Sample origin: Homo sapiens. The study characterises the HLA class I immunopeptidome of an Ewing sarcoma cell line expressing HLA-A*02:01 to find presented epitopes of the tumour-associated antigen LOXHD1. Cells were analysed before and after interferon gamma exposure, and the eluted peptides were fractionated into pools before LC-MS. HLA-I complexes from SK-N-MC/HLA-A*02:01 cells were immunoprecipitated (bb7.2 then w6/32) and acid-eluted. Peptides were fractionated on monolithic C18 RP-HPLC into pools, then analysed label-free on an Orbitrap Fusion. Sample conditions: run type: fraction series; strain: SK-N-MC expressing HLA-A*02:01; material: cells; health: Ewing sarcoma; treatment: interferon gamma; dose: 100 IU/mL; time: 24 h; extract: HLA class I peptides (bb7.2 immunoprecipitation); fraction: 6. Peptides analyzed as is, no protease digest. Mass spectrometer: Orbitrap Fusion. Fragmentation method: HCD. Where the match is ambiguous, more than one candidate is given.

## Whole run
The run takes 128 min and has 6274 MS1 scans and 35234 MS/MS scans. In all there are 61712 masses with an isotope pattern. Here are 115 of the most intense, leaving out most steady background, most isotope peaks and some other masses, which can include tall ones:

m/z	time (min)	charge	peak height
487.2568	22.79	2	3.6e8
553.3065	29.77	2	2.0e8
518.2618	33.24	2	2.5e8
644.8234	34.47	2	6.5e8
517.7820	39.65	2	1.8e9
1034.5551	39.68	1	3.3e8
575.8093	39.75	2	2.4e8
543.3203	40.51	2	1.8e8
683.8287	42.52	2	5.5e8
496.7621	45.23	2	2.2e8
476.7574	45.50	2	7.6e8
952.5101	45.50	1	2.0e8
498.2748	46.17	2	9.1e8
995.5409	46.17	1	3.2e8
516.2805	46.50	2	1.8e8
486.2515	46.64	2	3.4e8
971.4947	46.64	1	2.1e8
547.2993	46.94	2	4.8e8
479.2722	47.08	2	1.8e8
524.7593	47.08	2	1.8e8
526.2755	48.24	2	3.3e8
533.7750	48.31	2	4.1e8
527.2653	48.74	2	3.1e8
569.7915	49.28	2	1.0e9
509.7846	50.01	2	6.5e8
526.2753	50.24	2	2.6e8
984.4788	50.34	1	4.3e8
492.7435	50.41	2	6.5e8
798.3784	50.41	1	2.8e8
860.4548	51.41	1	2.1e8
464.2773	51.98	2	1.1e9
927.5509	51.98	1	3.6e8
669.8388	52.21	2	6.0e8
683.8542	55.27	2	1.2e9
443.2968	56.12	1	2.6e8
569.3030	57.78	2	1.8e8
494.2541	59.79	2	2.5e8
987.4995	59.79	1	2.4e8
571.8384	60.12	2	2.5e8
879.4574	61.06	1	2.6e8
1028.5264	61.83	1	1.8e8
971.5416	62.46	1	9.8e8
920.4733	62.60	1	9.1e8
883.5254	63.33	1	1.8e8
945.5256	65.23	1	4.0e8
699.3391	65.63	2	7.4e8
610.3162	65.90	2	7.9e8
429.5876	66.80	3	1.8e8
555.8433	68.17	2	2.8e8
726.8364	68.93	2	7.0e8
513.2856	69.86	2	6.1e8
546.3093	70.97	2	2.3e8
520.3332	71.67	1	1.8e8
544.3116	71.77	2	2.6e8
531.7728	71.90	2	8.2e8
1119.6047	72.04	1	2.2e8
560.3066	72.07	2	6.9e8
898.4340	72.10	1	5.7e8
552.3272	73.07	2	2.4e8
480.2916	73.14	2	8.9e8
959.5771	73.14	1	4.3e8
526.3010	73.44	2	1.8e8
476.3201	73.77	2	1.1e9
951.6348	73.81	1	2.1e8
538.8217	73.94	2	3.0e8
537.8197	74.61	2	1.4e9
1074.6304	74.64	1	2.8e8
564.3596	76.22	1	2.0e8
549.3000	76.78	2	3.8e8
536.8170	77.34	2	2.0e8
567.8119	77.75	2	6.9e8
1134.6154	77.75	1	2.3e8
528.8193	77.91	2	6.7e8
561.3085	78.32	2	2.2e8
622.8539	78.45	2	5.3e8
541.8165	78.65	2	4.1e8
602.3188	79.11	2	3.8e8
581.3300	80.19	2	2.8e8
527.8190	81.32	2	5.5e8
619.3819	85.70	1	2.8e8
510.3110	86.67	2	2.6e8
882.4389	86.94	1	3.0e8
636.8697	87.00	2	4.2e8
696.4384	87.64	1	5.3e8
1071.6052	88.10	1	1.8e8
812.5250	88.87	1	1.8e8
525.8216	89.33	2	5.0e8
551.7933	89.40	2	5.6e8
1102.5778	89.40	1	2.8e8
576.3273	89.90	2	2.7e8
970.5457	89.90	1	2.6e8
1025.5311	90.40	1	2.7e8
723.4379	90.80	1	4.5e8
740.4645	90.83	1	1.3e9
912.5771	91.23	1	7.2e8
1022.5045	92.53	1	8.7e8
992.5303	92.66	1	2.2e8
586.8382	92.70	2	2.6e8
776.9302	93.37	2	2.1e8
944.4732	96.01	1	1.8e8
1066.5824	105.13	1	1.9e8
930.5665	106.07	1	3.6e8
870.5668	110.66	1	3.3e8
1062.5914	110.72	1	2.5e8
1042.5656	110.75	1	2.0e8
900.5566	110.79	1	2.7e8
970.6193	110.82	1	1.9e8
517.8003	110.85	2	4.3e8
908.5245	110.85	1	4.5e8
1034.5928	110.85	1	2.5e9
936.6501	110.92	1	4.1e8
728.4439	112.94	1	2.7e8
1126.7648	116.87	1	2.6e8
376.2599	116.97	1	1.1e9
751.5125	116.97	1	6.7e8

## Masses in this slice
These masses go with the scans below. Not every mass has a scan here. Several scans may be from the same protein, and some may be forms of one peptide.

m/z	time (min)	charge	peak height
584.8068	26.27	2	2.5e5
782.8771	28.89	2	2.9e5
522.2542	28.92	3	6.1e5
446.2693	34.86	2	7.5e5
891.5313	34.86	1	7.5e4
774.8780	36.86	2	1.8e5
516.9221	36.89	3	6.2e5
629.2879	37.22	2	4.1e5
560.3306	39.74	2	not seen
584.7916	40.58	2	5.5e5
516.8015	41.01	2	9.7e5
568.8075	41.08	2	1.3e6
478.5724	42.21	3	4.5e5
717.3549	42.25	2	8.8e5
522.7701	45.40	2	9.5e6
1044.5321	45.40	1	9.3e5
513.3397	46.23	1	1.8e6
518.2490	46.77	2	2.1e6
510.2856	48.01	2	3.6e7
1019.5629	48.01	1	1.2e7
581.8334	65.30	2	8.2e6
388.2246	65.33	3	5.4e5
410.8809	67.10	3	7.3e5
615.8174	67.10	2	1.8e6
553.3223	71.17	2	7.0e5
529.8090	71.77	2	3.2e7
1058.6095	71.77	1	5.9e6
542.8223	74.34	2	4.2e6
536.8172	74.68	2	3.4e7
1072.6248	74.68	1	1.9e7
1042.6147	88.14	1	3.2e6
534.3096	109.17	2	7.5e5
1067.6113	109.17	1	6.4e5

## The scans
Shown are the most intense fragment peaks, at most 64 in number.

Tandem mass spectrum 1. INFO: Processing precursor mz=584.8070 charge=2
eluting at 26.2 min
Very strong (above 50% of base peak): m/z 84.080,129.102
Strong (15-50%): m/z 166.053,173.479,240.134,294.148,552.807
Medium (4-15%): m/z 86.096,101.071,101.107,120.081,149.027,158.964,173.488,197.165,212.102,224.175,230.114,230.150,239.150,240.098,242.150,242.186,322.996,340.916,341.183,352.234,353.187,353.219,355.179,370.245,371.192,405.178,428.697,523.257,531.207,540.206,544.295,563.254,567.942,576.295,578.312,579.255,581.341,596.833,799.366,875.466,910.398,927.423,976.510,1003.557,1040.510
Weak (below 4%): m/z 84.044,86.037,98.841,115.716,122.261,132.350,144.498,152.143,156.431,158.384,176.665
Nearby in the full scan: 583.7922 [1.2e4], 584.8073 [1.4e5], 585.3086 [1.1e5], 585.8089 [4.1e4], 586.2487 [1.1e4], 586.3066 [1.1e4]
First choice: KLQEFTQKM(+15.99)
Confidence in the match: 99%
Interpreted peaks: 84.04 [E-18 immonium]; 84.08 [K-17 immonium]; 86.10 [L/I immonium]; 101.07 [Q immonium]; 101.11 [a1]; 120.08 [F immonium]; 166.05 [y1]; 224.18 [b2-18]; 230.15 [y2-64]; 242.19 [b2]; 294.15 [y2]; 352.23 [b3-18]; 353.22 [b3-17]; 370.25 [b3]; 371.19 [internal LQE]; 405.18 [y3-17]; 523.26 [y4]; 552.81 [precursor-64^2+]; 576.30 [precursor-17^2+]; 799.37 [y6]; 875.47 [b7]; 910.40 [y7-17]; 927.42 [y7]; 976.51 [y8-64]; 1003.56 [b8]; 1040.51 [y8]

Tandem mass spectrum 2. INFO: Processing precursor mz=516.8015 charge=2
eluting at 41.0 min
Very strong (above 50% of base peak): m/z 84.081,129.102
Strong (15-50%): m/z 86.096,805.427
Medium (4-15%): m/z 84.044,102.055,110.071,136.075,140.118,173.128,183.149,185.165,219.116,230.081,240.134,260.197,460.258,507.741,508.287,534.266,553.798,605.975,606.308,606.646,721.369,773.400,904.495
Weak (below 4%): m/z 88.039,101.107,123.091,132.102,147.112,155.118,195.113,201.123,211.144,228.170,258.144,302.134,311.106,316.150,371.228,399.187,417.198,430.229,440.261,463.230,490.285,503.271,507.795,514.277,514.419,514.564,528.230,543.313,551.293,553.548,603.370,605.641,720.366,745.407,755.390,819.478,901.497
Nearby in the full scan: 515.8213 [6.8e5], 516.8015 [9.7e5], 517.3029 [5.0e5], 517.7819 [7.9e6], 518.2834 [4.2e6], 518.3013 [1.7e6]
First choice: KVSDLTEKL
Confidence in the match: 99%
Interpreted peaks: 84.04 [E-18 immonium]; 84.08 [K-17 immonium]; 86.10 [L/I immonium]; 88.04 [D immonium]; 101.11 [a1]; 102.06 [E immonium]; 132.10 [y1]; 211.14 [b2-17]; 228.17 [b2]; 260.20 [y2]; 302.13 [internal VSD]; 316.15 [internal SDL]; 371.23 [y3-18]; 417.20 [internal SDLT]; 430.23 [b4]; 490.29 [y4]; 507.80 [precursor-18^2+]; 508.29 [precursor-17^2+]; 543.31 [b5]; 603.37 [y5]; 745.41 [a7]; 755.39 [b7-18]; 773.40 [b7]; 805.43 [y7]; 901.50 [b8]; 904.50 [y8]

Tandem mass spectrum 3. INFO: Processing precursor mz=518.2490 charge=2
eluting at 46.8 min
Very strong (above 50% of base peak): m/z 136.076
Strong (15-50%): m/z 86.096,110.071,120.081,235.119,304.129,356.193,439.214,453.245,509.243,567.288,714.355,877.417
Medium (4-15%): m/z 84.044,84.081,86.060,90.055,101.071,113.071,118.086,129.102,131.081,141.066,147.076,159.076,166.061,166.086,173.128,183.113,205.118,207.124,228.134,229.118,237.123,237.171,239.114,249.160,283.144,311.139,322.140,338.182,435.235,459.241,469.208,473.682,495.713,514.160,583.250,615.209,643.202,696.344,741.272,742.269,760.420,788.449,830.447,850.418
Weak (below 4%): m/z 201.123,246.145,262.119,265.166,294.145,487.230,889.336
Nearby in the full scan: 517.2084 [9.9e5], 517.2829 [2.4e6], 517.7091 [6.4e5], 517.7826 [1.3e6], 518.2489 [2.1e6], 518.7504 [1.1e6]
First choice: GTYFNPHTV
Confidence in the match: 99%
Interpreted peaks: 110.07 [H immonium]; 118.09 [y1]; 120.08 [F immonium]; 131.08 [a2]; 136.08 [Y immonium]; 141.07 [b2-18]; 159.08 [b2]; 201.12 [y2-18]; 207.12 [internal PH-28]; 235.12 [internal PH]; 239.11 [internal HT]; 262.12 [internal FN]; 283.14 [internal YF-28]; 294.15 [a3]; 304.13 [b3-18]; 311.14 [internal YF]; 322.14 [b3]; 338.18 [y3-18]; 356.19 [y3]; 435.24 [y4-18]; 439.21 [y7^2+]; 453.25 [y4]; 469.21 [b4]; 509.24 [precursor-18^2+]; 567.29 [y5]; 583.25 [b5]; 696.34 [y6-18]; 714.36 [y6]; 877.42 [y7]

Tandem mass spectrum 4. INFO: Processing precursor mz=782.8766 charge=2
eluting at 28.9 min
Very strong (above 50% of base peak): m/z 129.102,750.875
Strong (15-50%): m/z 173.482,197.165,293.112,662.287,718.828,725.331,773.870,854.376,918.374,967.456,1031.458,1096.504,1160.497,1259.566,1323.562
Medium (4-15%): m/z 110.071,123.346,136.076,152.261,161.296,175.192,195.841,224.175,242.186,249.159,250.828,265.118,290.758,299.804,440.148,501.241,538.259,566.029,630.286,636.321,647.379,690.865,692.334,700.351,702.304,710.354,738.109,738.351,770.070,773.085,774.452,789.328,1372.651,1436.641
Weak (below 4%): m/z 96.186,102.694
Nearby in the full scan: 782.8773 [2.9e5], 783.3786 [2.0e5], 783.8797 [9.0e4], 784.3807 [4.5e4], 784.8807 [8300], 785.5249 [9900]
First choice: KLYELESHRDQM(+15.99)
Confidence in the match: 99%
Interpreted peaks: 110.07 [H immonium]; 136.08 [Y immonium]; 224.18 [b2-18]; 242.19 [b2]; 501.24 [y4-64]; 630.29 [y10-64^2+]; 636.32 [b10^2+]; 647.38 [b5]; 662.29 [y10^2+]; 700.35 [b11^2+]; 702.30 [y5]; 718.83 [y11^2+]; 725.33 [y6-64]; 750.88 [precursor-64^2+]; 773.87 [precursor-18^2+]; 789.33 [y6]; 854.38 [y7-64]; 918.37 [y7]; 967.46 [y8-64]; 1031.46 [y8]; 1096.50 [y9-64]; 1160.50 [y9]; 1259.57 [y10-64]; 1323.56 [y10]; 1372.65 [y11-64]; 1436.64 [y11]

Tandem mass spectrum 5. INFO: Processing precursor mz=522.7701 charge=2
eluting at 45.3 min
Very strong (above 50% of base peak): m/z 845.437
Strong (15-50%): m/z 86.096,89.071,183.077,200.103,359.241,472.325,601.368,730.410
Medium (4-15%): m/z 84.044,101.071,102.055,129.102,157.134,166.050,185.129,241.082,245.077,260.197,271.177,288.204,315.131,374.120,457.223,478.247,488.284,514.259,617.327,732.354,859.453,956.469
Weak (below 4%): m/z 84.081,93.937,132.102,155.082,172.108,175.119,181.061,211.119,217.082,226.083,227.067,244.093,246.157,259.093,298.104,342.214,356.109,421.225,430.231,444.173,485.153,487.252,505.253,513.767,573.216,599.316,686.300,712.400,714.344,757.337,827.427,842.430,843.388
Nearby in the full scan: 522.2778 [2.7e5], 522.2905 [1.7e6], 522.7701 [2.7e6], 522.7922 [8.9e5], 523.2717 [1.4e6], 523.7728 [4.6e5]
First choice: AQDEEIARL
Confidence in the match: 99%
Interpreted peaks: 84.04 [E-18 immonium]; 86.10 [L/I immonium]; 101.07 [Q immonium]; 102.06 [E immonium]; 132.10 [y1]; 157.13 [internal IA-28]; 172.11 [a2]; 183.08 [b2-17]; 185.13 [internal IA]; 200.10 [b2]; 217.08 [internal DE-28]; 227.07 [internal DE-18]; 241.08 [internal EE-18]; 244.09 [internal QD]; 245.08 [internal DE]; 259.09 [internal EE]; 271.18 [y2-17]; 288.20 [y2]; 298.10 [b3-17]; 315.13 [b3]; 342.21 [y3-17]; 356.11 [internal DEE-18]; 359.24 [y3]; 374.12 [internal DEE]; 444.17 [b4]; 457.22 [b8^2+]; 472.33 [y4]; 478.25 [y8-18^2+]; 487.25 [y8^2+]; 513.77 [precursor-18^2+]; 514.26 [precursor-17^2+]; 573.22 [b5]; 601.37 [y5]; 686.30 [b6]; 712.40 [y6-18]; 730.41 [y6]; 757.34 [b7]; 827.43 [y7-18]; 845.44 [y7]; 956.47 [y8-17]

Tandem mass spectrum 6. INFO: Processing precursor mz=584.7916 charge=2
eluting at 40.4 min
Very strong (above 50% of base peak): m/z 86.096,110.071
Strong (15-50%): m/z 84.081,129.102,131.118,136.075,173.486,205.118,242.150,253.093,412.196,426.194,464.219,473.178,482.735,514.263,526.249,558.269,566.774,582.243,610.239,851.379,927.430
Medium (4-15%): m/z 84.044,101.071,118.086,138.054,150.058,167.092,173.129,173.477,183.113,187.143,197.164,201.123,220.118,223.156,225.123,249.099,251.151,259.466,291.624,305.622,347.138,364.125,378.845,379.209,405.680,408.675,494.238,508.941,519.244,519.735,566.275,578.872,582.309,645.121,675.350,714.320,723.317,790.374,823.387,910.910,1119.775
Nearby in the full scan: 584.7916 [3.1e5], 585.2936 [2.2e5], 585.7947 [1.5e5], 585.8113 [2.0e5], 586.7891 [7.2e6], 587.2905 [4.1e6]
First choice: LQHDYGHLSV
Confidence in the match: 99%
Interpreted peaks: 84.04 [Q-17 immonium]; 86.10 [L/I immonium]; 101.07 [Q immonium]; 110.07 [H immonium]; 118.09 [y1]; 136.08 [Y immonium]; 173.13 [internal LS-28]; 183.11 [internal LS-18]; 201.12 [internal LS]; 205.12 [y2]; 223.16 [internal HL-28]; 225.12 [b2-17]; 242.15 [b2]; 251.15 [internal HL]; 253.09 [internal HD]; 379.21 [b3]; 426.19 [b7^2+]; 464.22 [y8^2+]; 473.18 [internal HDYG]; 482.74 [b8^2+]; 494.24 [b4]; 519.24 [y9-18^2+]; 519.74 [y9-17^2+]; 526.25 [b9^2+]; 675.35 [y6]; 714.32 [b6]; 790.37 [y7]; 823.39 [a7]; 851.38 [b7]; 927.43 [y8]

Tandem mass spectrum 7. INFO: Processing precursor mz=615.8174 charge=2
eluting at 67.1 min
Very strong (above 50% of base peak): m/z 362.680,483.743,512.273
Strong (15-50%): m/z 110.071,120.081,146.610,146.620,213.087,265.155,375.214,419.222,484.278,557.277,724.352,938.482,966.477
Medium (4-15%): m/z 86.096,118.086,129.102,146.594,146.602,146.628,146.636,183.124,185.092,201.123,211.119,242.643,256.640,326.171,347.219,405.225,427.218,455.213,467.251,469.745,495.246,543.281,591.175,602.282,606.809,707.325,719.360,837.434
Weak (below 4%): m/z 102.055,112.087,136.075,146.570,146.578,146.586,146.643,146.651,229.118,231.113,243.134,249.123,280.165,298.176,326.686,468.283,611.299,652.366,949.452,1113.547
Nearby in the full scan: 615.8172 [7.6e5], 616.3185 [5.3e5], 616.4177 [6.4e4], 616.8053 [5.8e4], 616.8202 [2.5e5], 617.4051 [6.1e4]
First choice: RAFHPDLEFV
Confidence in the match: 99%
Interpreted peaks: 86.10 [L/I immonium]; 102.06 [E immonium]; 110.07 [H immonium]; 112.09 [R-17 immonium]; 118.09 [y1]; 120.08 [F immonium]; 185.09 [internal PD-28]; 201.12 [internal DL-28]; 211.12 [b2-17]; 213.09 [internal PD]; 229.12 [internal DL]; 243.13 [internal LE]; 265.16 [y2]; 326.17 [internal PDL]; 347.22 [a3]; 362.68 [b6^2+]; 375.21 [b3]; 419.22 [b7^2+]; 455.21 [internal PDLE]; 483.74 [b8^2+]; 484.28 [a4]; 495.25 [b4-17]; 512.27 [b4]; 557.28 [b9^2+]; 602.28 [internal PDLEF]; 606.81 [precursor-18^2+]; 707.33 [b6-17]; 719.36 [y6]; 724.35 [b6]; 837.43 [b7]; 938.48 [a8]; 949.45 [b8-17]; 966.48 [b8]; 1113.55 [b9]

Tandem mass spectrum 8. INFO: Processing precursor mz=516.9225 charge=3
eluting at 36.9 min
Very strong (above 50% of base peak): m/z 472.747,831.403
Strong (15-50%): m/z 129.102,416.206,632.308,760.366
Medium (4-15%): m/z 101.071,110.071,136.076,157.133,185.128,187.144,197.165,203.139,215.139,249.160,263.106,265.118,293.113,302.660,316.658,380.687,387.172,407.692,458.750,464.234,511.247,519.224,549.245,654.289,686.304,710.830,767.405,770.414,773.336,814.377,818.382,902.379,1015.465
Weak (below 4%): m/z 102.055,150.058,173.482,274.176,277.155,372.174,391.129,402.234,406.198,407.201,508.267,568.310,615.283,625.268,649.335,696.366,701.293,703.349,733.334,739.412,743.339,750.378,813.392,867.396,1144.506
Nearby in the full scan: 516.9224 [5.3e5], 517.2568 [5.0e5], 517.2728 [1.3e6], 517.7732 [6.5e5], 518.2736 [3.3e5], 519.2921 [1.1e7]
Compared with scan 4, the neutral mass is about 15.99 Da lighter. Moved by the same mass: scan 4's y5 to 686.30, y6 to 773.34, y7 to 902.38, y8 to 1015.47, y9 to 1144.51.
First choice: KLYELESHRDQM
Confidence in the match: 99%
Interpreted peaks: 101.07 [Q immonium]; 102.06 [E immonium]; 110.07 [H immonium]; 136.08 [Y immonium]; 150.06 [y1]; 387.17 [y6^2+]; 511.25 [precursor-17^3+]; 549.25 [y4]; 654.29 [y10^2+]; 686.30 [y5]; 710.83 [y11^2+]; 773.34 [y6]; 902.38 [y7]; 1015.47 [y8]; 1144.51 [y9]

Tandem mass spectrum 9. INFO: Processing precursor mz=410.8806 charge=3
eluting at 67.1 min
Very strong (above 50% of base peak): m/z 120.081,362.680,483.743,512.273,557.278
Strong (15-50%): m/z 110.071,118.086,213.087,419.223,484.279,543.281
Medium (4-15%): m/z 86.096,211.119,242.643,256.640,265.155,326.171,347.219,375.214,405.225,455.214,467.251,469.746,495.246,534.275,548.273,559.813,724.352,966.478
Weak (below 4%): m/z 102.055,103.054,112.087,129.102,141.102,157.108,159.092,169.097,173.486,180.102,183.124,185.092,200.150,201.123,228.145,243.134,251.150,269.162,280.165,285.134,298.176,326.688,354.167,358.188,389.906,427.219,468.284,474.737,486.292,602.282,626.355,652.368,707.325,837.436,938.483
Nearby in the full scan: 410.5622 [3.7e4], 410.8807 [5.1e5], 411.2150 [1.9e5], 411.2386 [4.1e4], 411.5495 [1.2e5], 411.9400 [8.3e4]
Same neutral mass as scan 7, in a different charge state and at about the same time. Recurring here: that scan's b6^2+, b7, b7^2+, b8, b8^2+, b9^2+, y1 and y2.
First choice: RAFHPDLEFV
Confidence in the match: 99%
Interpreted peaks: 86.10 [L/I immonium]; 102.06 [E immonium]; 110.07 [H immonium]; 112.09 [R-17 immonium]; 118.09 [y1]; 120.08 [F immonium]; 185.09 [internal PD-28]; 200.15 [a2]; 211.12 [b2-17]; 213.09 [internal PD]; 228.15 [b2]; 243.13 [internal LE]; 256.64 [b4^2+]; 265.16 [y2]; 285.13 [internal FH]; 326.17 [internal PDL]; 347.22 [a3]; 354.17 [b6-17^2+]; 358.19 [b3-17]; 362.68 [b6^2+]; 375.21 [b3]; 419.22 [b7^2+]; 455.21 [internal PDLE]; 474.74 [b8-18^2+]; 483.74 [b8^2+]; 484.28 [a4]; 495.25 [b4-17]; 512.27 [b4]; 548.27 [b9-18^2+]; 557.28 [b9^2+]; 602.28 [internal PDLEF]; 707.33 [b6-17]; 724.35 [b6]; 837.44 [b7]; 938.48 [a8]; 966.48 [b8]

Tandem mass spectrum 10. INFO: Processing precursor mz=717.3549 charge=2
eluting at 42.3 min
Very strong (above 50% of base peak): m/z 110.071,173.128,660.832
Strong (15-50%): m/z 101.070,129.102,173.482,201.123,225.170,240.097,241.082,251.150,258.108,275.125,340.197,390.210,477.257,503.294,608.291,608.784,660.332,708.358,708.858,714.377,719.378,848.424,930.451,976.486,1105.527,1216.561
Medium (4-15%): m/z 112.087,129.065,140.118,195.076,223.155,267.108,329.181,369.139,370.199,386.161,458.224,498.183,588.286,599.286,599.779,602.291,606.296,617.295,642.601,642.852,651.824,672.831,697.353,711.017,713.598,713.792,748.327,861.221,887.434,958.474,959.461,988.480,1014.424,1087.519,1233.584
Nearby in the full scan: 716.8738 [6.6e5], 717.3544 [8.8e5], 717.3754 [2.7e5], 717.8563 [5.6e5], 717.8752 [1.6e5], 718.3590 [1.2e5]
First choice: SLQEQEIEHHLA
Confidence in the match: 99%
Interpreted peaks: 101.07 [Q immonium]; 110.07 [H immonium]; 173.13 [a2]; 201.12 [b2]; 223.16 [internal HL-28]; 240.10 [internal QE-18]; 251.15 [internal HL]; 258.11 [internal QE]; 267.11 [internal EH]; 275.13 [internal HH]; 329.18 [b3]; 340.20 [y3]; 458.22 [b4]; 477.26 [y4]; 588.29 [y5-18]; 606.30 [y5]; 608.29 [y10-18^2+]; 608.78 [y10-17^2+]; 617.30 [y10^2+]; 672.83 [b11^2+]; 719.38 [y6]; 848.42 [y7]; 958.47 [y8-18]; 959.46 [y8-17]; 976.49 [y8]; 1087.52 [y9-18]; 1105.53 [y9]; 1216.56 [y10-17]; 1233.58 [y10]

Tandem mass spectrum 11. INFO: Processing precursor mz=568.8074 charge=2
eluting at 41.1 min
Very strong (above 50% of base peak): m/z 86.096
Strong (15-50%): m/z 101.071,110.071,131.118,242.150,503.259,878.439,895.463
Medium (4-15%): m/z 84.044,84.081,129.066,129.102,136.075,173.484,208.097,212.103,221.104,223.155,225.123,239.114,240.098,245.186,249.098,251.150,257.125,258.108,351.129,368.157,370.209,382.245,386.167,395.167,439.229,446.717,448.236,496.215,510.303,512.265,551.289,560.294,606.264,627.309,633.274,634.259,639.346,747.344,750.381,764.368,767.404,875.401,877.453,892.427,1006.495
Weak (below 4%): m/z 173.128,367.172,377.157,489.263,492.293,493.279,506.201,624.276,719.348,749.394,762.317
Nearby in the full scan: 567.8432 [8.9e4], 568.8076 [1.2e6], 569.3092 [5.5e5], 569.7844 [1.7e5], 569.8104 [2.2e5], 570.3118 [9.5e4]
First choice: LQQQEQHLL
Confidence in the match: 99%
Interpreted peaks: 84.04 [E-18 immonium]; 86.10 [L/I immonium]; 101.07 [Q immonium]; 110.07 [H immonium]; 223.16 [internal HL-28]; 225.12 [b2-17]; 240.10 [internal QE-18]; 242.15 [b2]; 245.19 [y2]; 251.15 [internal HL]; 257.13 [internal QQ]; 258.11 [internal QE]; 368.16 [internal QQE-18]; 370.21 [b3]; 377.16 [internal EQH-18]; 382.25 [y3]; 386.17 [internal QQE]; 395.17 [internal EQH]; 439.23 [y7-18^2+]; 446.72 [b7^2+]; 448.24 [y7^2+]; 492.29 [y4-18]; 493.28 [y4-17]; 503.26 [b8^2+]; 510.30 [y4]; 512.27 [y8^2+]; 560.29 [precursor-17^2+]; 627.31 [b5]; 639.35 [y5]; 749.39 [y6-18]; 750.38 [y6-17]; 767.40 [y6]; 875.40 [b7-17]; 877.45 [y7-18]; 878.44 [y7-17]; 892.43 [b7]; 895.46 [y7]; 1006.50 [y8-17]

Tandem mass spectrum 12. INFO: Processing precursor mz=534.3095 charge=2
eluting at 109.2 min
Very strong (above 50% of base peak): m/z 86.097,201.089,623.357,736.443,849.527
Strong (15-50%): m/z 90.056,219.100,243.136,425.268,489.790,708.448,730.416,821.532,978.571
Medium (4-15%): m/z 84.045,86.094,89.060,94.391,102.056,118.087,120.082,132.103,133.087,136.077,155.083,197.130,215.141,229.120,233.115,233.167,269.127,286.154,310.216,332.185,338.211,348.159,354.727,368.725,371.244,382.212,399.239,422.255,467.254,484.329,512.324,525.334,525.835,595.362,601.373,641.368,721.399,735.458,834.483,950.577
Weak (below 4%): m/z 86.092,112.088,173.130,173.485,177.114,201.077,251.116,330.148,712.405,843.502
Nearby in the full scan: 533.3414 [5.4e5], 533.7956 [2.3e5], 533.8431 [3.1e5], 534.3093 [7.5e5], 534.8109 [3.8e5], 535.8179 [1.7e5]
First choice: (-17.03)-QLIERILEA
Confidence in the match: 99%
Interpreted peaks: 84.05 [a1]; 86.10 [L/I immonium]; 90.06 [y1]; 102.06 [E immonium]; 112.09 [R-17 immonium]; 197.13 [a2]; 201.09 [y2-18]; 215.14 [internal IE-28]; 219.10 [y2]; 243.14 [internal IE]; 286.15 [internal ER]; 310.22 [a3]; 332.19 [y3]; 338.21 [b3]; 368.73 [b6^2+]; 399.24 [internal IER]; 422.26 [y7^2+]; 425.27 [b7^2+]; 467.25 [b4]; 489.79 [b8^2+]; 512.32 [internal LIER]; 595.36 [a5]; 601.37 [y5]; 623.36 [b5]; 708.45 [a6]; 712.41 [y6-18]; 730.42 [y6]; 736.44 [b6]; 821.53 [a7]; 843.50 [y7]; 849.53 [b7]; 950.58 [a8]; 978.57 [b8]

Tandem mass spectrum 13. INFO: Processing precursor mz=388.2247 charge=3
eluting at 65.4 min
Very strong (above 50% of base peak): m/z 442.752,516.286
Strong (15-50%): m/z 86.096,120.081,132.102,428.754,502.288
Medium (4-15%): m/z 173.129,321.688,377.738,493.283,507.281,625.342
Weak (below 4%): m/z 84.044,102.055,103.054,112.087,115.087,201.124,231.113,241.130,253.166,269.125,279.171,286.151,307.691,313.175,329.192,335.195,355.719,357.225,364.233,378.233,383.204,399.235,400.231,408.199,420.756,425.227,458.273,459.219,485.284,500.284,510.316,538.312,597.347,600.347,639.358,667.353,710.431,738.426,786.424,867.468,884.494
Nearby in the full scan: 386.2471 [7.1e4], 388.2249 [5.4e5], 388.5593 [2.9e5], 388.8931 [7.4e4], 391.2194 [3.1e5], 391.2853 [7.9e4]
First choice: SLRERIEFL
Confidence in the match: 99%
Interpreted peaks: 84.04 [E-18 immonium]; 86.10 [L/I immonium]; 102.06 [E immonium]; 112.09 [R-17 immonium]; 120.08 [F immonium]; 132.10 [y1]; 173.13 [a2]; 201.12 [b2]; 279.17 [y2]; 286.15 [internal RE]; 313.18 [b5-17^2+]; 321.69 [b5^2+]; 357.23 [b3]; 378.23 [b6^2+]; 399.24 [internal LRE]; 442.75 [b7^2+]; 507.28 [b8-18^2+]; 516.29 [b8^2+]; 538.31 [y8^2+]; 625.34 [b5-17]; 738.43 [b6-17]; 867.47 [b7-17]; 884.49 [b7]

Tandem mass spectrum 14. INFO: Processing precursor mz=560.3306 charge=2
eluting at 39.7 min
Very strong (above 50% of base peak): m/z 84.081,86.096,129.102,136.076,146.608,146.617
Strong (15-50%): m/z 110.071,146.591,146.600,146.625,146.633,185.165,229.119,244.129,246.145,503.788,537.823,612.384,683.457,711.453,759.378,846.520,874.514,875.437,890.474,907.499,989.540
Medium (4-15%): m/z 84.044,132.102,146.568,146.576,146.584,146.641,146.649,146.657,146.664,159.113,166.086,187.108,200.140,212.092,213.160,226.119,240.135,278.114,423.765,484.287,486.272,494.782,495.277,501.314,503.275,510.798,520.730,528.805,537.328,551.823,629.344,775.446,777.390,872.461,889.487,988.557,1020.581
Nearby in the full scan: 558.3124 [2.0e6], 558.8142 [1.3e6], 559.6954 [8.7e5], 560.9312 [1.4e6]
First choice: VIDRKVYNI
Confidence in the match: 99%
Interpreted peaks: 84.08 [K-17 immonium]; 86.10 [L/I immonium]; 132.10 [y1]; 136.08 [Y immonium]; 185.17 [a2]; 213.16 [b2]; 229.12 [y2-17]; 246.15 [y2]; 484.29 [b4]; 486.27 [b8-17^2+]; 494.78 [b8^2+]; 510.80 [y8^2+]; 551.82 [precursor-17^2+]; 612.38 [b5]; 683.46 [a6]; 711.45 [b6]; 775.45 [y6-17]; 846.52 [a7]; 874.51 [b7]; 889.49 [y7-18]; 890.47 [y7-17]; 907.50 [y7]; 988.56 [b8]; 1020.58 [y8]

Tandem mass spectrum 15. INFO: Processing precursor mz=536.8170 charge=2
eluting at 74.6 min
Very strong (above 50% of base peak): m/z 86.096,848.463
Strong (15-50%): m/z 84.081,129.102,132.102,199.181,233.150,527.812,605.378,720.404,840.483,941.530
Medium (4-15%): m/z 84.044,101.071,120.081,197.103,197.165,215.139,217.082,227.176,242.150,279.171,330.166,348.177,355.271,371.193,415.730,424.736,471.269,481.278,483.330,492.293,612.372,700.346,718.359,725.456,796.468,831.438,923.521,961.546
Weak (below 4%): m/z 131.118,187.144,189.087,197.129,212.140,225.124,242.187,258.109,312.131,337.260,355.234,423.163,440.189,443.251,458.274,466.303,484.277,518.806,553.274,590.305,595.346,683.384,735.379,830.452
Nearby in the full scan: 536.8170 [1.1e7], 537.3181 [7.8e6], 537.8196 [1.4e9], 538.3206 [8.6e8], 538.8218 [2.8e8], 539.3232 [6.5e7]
First choice: KLLQELDTL
Confidence in the match: 99%
Interpreted peaks: 84.04 [E-18 immonium]; 84.08 [K-17 immonium]; 86.10 [L/I immonium]; 101.07 [Q immonium]; 132.10 [y1]; 189.09 [internal DT-28]; 199.18 [internal LL-28]; 215.14 [y2-18]; 217.08 [internal DT]; 227.18 [internal LL]; 233.15 [y2]; 242.15 [internal LQ]; 242.19 [b2]; 258.11 [internal QE]; 330.17 [y3-18]; 337.26 [b3-18]; 348.18 [y3]; 355.23 [internal LLQ]; 355.27 [b3]; 371.19 [internal LQE]; 443.25 [y4-18]; 466.30 [b4-17]; 471.27 [b8^2+]; 483.33 [b4]; 484.28 [internal LLQE]; 527.81 [precursor-18^2+]; 590.31 [y5]; 595.35 [b5-17]; 612.37 [b5]; 700.35 [y6-18]; 718.36 [y6]; 725.46 [b6]; 840.48 [b7]; 923.52 [b8-18]; 941.53 [b8]

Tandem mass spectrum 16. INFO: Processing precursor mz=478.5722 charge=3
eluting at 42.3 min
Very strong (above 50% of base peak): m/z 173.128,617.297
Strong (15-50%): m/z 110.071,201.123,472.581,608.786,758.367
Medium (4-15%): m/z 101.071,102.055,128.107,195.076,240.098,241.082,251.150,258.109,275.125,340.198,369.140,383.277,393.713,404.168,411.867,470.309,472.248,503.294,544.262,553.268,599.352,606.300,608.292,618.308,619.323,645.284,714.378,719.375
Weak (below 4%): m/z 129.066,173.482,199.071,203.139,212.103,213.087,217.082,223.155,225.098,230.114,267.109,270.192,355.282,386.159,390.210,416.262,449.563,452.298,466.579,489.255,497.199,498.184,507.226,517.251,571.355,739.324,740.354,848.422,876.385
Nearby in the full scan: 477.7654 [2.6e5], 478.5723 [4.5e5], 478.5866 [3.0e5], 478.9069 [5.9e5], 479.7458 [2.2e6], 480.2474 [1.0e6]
Same neutral mass as scan 10, at another charge and at about the same time. Recurring here: scan 10's b2, y3, y5, y7 and y10^2+.
First choice: SLQEQEIEHHLA
Confidence in the match: 99%
Interpreted peaks: 101.07 [Q immonium]; 102.06 [E immonium]; 110.07 [H immonium]; 173.13 [a2]; 201.12 [b2]; 203.14 [y2]; 223.16 [internal HL-28]; 230.11 [internal QE-28]; 240.10 [internal QE-18]; 251.15 [internal HL]; 258.11 [internal QE]; 267.11 [internal EH]; 275.13 [internal HH]; 340.20 [y3]; 386.16 [internal EHH-18]; 404.17 [internal EHH]; 411.87 [y10^3+]; 449.56 [y11^3+]; 517.25 [internal IEHH]; 544.26 [y9-18^2+]; 553.27 [y9^2+]; 606.30 [y5]; 608.29 [y10-18^2+]; 608.79 [y10-17^2+]; 617.30 [y10^2+]; 848.42 [y7]

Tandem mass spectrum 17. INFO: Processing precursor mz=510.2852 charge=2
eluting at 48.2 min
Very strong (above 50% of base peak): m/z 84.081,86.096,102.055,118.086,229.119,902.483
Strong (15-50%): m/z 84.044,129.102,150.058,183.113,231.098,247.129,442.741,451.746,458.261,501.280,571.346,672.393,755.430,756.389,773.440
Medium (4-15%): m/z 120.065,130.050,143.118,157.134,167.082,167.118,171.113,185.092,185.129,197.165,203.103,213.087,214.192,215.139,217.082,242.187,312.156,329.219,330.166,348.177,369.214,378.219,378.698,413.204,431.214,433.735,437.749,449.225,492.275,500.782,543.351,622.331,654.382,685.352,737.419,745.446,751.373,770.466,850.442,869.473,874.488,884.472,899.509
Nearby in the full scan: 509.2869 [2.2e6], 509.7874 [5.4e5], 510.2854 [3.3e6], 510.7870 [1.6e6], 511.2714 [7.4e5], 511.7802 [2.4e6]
First choice: KISELTTEV
Confidence in the match: 99%
Interpreted peaks: 84.04 [E-18 immonium]; 84.08 [K-17 immonium]; 86.10 [L/I immonium]; 102.06 [E immonium]; 118.09 [y1]; 185.09 [internal TT-18]; 203.10 [internal TT]; 213.09 [internal TE-18]; 214.19 [a2]; 215.14 [internal LT]; 217.08 [internal SE]; 229.12 [y2-18]; 231.10 [internal TE]; 242.19 [b2]; 247.13 [y2]; 329.22 [b3]; 330.17 [y3-18]; 348.18 [y3]; 378.22 [b7-18^2+]; 431.21 [y4-18]; 442.74 [b8-18^2+]; 449.23 [y4]; 451.75 [b8^2+]; 458.26 [b4]; 501.28 [precursor-18^2+]; 543.35 [a5]; 571.35 [b5]; 654.38 [b6-18]; 672.39 [b6]; 745.45 [a7]; 755.43 [b7-18]; 773.44 [b7]; 874.49 [a8]; 884.47 [b8-18]; 902.48 [b8]

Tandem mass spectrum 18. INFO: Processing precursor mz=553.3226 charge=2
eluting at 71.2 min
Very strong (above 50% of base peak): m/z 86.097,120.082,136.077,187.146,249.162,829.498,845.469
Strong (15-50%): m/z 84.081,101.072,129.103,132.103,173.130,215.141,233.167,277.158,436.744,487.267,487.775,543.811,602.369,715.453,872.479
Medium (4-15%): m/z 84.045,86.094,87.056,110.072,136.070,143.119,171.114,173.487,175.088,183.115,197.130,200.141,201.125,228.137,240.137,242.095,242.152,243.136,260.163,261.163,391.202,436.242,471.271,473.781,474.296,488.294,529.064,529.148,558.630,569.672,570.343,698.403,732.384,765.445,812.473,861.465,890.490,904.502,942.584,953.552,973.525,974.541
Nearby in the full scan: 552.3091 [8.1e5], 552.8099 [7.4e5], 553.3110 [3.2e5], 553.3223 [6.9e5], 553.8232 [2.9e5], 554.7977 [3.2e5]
First choice: YLNISRNLL
Confidence in the match: 99%
Interpreted peaks: 86.10 [L/I immonium]; 87.06 [N immonium]; 132.10 [y1]; 136.08 [Y immonium]; 200.14 [internal LN-28]; 228.14 [internal LN]; 249.16 [a2]; 277.16 [b2]; 391.20 [b3]; 471.27 [internal NISR]; 487.78 [b8^2+]; 602.37 [y5]; 715.45 [y6]; 812.47 [y7-17]; 829.50 [y7]; 861.47 [b7]; 942.58 [y8]
Probable second peptide in the scan: SIM(+15.99)DRILQI, 2+, precursor 552.81. Ions: 201.13 [b2]; 260.16 [y2]; 732.38 [b6]; 845.47 [b7]; 904.50 [y7]; 973.53 [b8]

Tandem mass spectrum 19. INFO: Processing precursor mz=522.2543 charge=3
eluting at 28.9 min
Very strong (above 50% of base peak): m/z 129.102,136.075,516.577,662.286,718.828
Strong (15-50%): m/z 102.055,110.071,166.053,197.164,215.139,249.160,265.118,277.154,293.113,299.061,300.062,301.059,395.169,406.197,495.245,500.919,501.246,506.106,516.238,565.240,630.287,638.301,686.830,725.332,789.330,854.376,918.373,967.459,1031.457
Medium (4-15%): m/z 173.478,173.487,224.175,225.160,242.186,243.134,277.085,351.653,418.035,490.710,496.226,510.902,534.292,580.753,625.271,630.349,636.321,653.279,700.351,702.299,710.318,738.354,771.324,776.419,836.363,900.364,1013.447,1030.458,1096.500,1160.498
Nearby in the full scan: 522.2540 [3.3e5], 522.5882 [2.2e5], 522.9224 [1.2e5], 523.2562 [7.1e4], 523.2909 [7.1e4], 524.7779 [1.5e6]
Same neutral mass as scan 4, at another charge and at about the same time. The peaks in common include that scan's b11^2+, y5, y6, y7, y8, y9, y10^2+ and y11^2+.
First choice: KLYELESHRDQM(+15.99)
Confidence in the match: 99%
Interpreted peaks: 102.06 [E immonium]; 110.07 [H immonium]; 136.08 [Y immonium]; 166.05 [y1]; 215.14 [internal EL-28]; 224.18 [b2-18]; 225.16 [b2-17]; 242.19 [b2]; 243.13 [internal EL]; 249.16 [internal LY-28]; 265.12 [internal YE-28]; 277.09 [y2-17]; 277.15 [internal LY]; 293.11 [internal YE]; 351.65 [y5^2+]; 395.17 [y6^2+]; 406.20 [internal LYE]; 496.23 [internal SHRD]; 500.92 [precursor-64^3+]; 516.24 [y8^2+]; 516.58 [precursor-17^3+]; 534.29 [b4]; 565.24 [y4]; 580.75 [y9^2+]; 630.29 [y10-64^2+]; 630.35 [b5-17]; 636.32 [b10^2+]; 638.30 [y5-64]; 653.28 [y10-18^2+]; 662.29 [y10^2+]; 686.83 [y11-64^2+]; 700.35 [b11^2+]; 702.30 [y5]; 710.32 [y11-17^2+]; 718.83 [y11^2+]; 725.33 [y6-64]; 771.32 [y6-18]; 776.42 [b6]; 789.33 [y6]; 854.38 [y7-64]; 900.36 [y7-18]; 918.37 [y7]; 967.46 [y8-64]; 1013.45 [y8-18]; 1031.46 [y8]; 1096.50 [y9-64]; 1160.50 [y9]

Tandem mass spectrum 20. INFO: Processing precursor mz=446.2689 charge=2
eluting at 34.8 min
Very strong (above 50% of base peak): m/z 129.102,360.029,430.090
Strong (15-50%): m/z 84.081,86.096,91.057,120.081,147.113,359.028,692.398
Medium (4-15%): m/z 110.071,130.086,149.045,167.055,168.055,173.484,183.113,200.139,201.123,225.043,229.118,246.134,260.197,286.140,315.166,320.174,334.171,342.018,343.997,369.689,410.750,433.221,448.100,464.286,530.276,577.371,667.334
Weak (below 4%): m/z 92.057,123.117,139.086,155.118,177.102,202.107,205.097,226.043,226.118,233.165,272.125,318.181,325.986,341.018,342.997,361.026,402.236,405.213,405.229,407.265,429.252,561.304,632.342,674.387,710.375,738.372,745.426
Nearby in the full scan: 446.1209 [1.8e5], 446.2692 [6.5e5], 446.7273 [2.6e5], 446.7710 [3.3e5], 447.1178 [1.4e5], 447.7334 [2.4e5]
First choice: AKDIGFIK
Confidence in the match: 99%
Interpreted peaks: 84.08 [K-17 immonium]; 86.10 [L/I immonium]; 120.08 [F immonium]; 129.10 [y1-18]; 130.09 [y1-17]; 147.11 [y1]; 183.11 [b2-17]; 200.14 [b2]; 260.20 [y2]; 286.14 [internal DIG]; 315.17 [b3]; 318.18 [internal IGF]; 402.24 [y7-17^2+]; 407.27 [y3]; 410.75 [y7^2+]; 464.29 [y4]; 577.37 [y5]; 632.34 [b6]; 674.39 [y6-18]; 692.40 [y6]; 745.43 [b7]

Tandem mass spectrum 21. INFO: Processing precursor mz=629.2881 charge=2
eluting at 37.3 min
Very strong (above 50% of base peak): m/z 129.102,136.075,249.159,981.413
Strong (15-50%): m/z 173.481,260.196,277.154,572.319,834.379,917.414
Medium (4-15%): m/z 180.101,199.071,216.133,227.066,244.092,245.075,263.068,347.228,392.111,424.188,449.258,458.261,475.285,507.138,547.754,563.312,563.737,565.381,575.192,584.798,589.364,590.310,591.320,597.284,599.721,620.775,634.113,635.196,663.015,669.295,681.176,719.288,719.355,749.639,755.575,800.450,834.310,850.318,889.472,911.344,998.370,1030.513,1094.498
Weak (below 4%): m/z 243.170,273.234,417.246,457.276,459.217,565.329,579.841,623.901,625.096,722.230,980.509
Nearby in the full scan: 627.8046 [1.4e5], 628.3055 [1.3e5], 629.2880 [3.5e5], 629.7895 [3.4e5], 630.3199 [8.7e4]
First choice: YIM(+15.99)DEDQSKL
Confidence in the match: 99%
Interpreted peaks: 136.08 [Y immonium]; 216.13 [internal SK]; 227.07 [internal DE-18]; 243.17 [y2-17]; 244.09 [internal DQ]; 245.08 [internal DE]; 249.16 [a2]; 260.20 [y2]; 263.07 [internal M(+15.99)D]; 277.15 [b2]; 347.23 [y3]; 392.11 [internal M(+15.99)DE]; 424.19 [b3]; 457.28 [y4-18]; 458.26 [y4-17]; 459.22 [internal DQSK]; 475.29 [y4]; 507.14 [internal M(+15.99)DED]; 547.75 [y9^2+]; 563.74 [b9^2+]; 590.31 [y5]; 597.28 [precursor-64^2+]; 620.78 [precursor-17^2+]; 719.29 [b6-64]; 719.36 [y6]; 834.38 [y7]; 911.34 [b7]; 917.41 [y8-64]; 981.41 [y8]; 998.37 [b8]; 1094.50 [y9]

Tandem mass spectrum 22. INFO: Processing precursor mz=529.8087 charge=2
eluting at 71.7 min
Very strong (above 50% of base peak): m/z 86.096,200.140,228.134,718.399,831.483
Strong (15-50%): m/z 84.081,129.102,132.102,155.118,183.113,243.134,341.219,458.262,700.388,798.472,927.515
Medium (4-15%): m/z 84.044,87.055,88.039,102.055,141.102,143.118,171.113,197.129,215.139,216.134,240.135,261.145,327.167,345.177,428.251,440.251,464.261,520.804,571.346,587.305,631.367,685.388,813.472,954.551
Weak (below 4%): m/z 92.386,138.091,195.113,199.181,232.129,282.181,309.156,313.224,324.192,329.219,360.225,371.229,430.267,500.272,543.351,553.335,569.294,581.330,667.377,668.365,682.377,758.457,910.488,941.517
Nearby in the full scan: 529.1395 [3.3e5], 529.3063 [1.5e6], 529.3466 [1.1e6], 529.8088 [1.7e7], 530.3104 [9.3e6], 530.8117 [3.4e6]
First choice: NLLSKEIEL
Confidence in the match: 99%
Interpreted peaks: 84.04 [E-18 immonium]; 84.08 [K-17 immonium]; 86.10 [L/I immonium]; 87.06 [a1]; 102.06 [E immonium]; 132.10 [y1]; 200.14 [a2]; 216.13 [internal SK]; 228.13 [b2]; 243.13 [y2-18]; 261.15 [y2]; 313.22 [a3]; 324.19 [b3-17]; 327.17 [internal SKE-18]; 329.22 [internal LSK]; 341.22 [b3]; 345.18 [internal SKE]; 371.23 [internal KEI]; 428.25 [b4]; 458.26 [internal LSKE]; 464.26 [b8^2+]; 500.27 [internal KEIE]; 520.80 [precursor-18^2+]; 631.37 [y5]; 667.38 [b6-18]; 668.37 [b6-17]; 685.39 [b6]; 700.39 [y6-18]; 718.40 [y6]; 798.47 [b7]; 813.47 [y7-18]; 831.48 [y7]; 910.49 [b8-17]; 927.52 [b8]

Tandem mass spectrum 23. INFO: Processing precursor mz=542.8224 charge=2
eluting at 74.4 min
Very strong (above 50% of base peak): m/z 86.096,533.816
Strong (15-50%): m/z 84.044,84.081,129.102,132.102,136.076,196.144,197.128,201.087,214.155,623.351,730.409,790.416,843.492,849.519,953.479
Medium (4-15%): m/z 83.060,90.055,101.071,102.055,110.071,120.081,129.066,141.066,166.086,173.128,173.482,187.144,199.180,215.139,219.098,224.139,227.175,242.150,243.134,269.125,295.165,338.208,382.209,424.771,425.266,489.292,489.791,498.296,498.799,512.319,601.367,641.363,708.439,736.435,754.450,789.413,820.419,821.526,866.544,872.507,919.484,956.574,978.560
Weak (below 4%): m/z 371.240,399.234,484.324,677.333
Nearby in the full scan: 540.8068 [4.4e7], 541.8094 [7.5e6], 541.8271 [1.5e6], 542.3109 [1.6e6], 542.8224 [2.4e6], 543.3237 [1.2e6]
Against scan 12, the neutral mass is about 17.03 Da heavier. Shared peaks include that scan's y1, y2, y5, y6 and y7. Shifted by that mass, divided by the ion's charge: scan 12's b7 to 866.54, b8^2+ to 498.30.
First choice: QLIERILEA
Confidence in the match: 99%
Interpreted peaks: 84.04 [E-18 immonium]; 86.10 [L/I immonium]; 90.06 [y1]; 101.07 [a1]; 102.06 [E immonium]; 199.18 [internal LI-28]; 201.09 [y2-18]; 214.16 [a2]; 215.14 [internal IE-28]; 219.10 [y2]; 224.14 [b2-18]; 227.18 [internal LI]; 242.15 [b2]; 243.13 [internal IE]; 338.21 [b3-17]; 399.23 [internal IER]; 424.77 [b7-18^2+]; 425.27 [b7-17^2+]; 489.29 [b8-18^2+]; 498.30 [b8^2+]; 498.80 [b8^2+ isotope]; 512.32 [internal LIER]; 533.82 [precursor-18^2+]; 601.37 [y5]; 623.35 [b5-17]; 730.41 [y6]; 736.44 [b6-17]; 843.49 [y7]; 849.52 [b7-17]; 866.54 [b7]; 956.57 [y8]; 978.56 [b8-17]

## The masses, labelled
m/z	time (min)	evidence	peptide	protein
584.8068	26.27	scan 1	KLQEFTQKM(+15.99)	SYCE2
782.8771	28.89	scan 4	KLYELESHRDQM(+15.99)	IFT74
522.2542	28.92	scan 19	KLYELESHRDQM(+15.99)	IFT74
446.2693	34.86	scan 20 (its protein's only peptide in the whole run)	AKDIGFIK	RPS29 (rests on one peptide)
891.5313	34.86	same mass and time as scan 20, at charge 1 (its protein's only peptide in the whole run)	AKDIGFIK	RPS29 (rests on one peptide)
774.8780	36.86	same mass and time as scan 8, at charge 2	KLYELESHRDQM	IFT74
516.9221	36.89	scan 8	KLYELESHRDQM	IFT74
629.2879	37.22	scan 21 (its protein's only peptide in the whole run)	YIM(+15.99)DEDQSKL	ESRRG (rests on one peptide)
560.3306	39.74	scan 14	VIDRKVYNI	FADS2 (or a close relative)
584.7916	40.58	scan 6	LQHDYGHLSV	FADS2
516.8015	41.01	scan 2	KVSDLTEKL	SYCE2
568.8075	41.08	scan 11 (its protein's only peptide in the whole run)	LQQQEQHLL	CHERP (rests on one peptide)
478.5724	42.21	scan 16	SLQEQEIEHHLA	CCDC50
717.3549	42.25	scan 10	SLQEQEIEHHLA	CCDC50
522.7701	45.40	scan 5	AQDEEIARL	CCDC50
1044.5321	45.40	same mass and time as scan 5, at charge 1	AQDEEIARL	CCDC50
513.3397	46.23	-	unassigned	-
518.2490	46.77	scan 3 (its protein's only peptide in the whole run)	GTYFNPHTV	LCMT2 (rests on one peptide)
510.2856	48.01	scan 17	KISELTTEV	IFT74
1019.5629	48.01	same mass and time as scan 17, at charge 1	KISELTTEV	IFT74
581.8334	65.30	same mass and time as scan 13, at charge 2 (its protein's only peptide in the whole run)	SLRERIEFL	INSR (rests on one peptide)
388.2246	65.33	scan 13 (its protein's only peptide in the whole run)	SLRERIEFL	INSR (rests on one peptide)
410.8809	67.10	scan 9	RAFHPDLEFV	FADS2
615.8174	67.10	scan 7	RAFHPDLEFV	FADS2
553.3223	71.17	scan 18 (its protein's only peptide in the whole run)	YLNISRNLL	LRCH2 (rests on one peptide)
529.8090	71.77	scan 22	NLLSKEIEL	RC3H2
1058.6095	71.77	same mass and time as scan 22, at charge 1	NLLSKEIEL	RC3H2
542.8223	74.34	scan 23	QLIERILEA	PPP6R3
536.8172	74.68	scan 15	KLLQELDTL	IFT74
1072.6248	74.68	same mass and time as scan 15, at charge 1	KLLQELDTL	IFT74
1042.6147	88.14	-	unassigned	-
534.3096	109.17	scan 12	(-17.03)-QLIERILEA	PPP6R3
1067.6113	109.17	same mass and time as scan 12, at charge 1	(-17.03)-QLIERILEA	PPP6R3

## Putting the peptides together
- Scans 1 and 2: 2 peptides of Synaptonemal complex central element protein 2 (SYCE2, Q6PIF2). These scans cover residues 102-110 and 128-136 of its 218 residues.
- Scans 4, 8, 15, 17 and 19: 3 peptides of Intraflagellar transport protein 74 homolog (IFT74, Q96LB3). These scans cover residues 104-112, 239-247 and 280-291 of its 600 residues.
- Scans 5, 10 and 16: 2 peptides of Coiled-coil domain-containing protein 50 (CCDC50, Q8IVM0). These scans cover residues 32-43 and 200-208 of its 306 residues.
- Scans 6, 7, 9 and 14: 3 peptides of Acyl-CoA 6-desaturase (FADS2, O95864). These scans cover residues 38-46, 73-82 and 178-187 of its 444 residues. 1 of the peptides could also come from a close relative.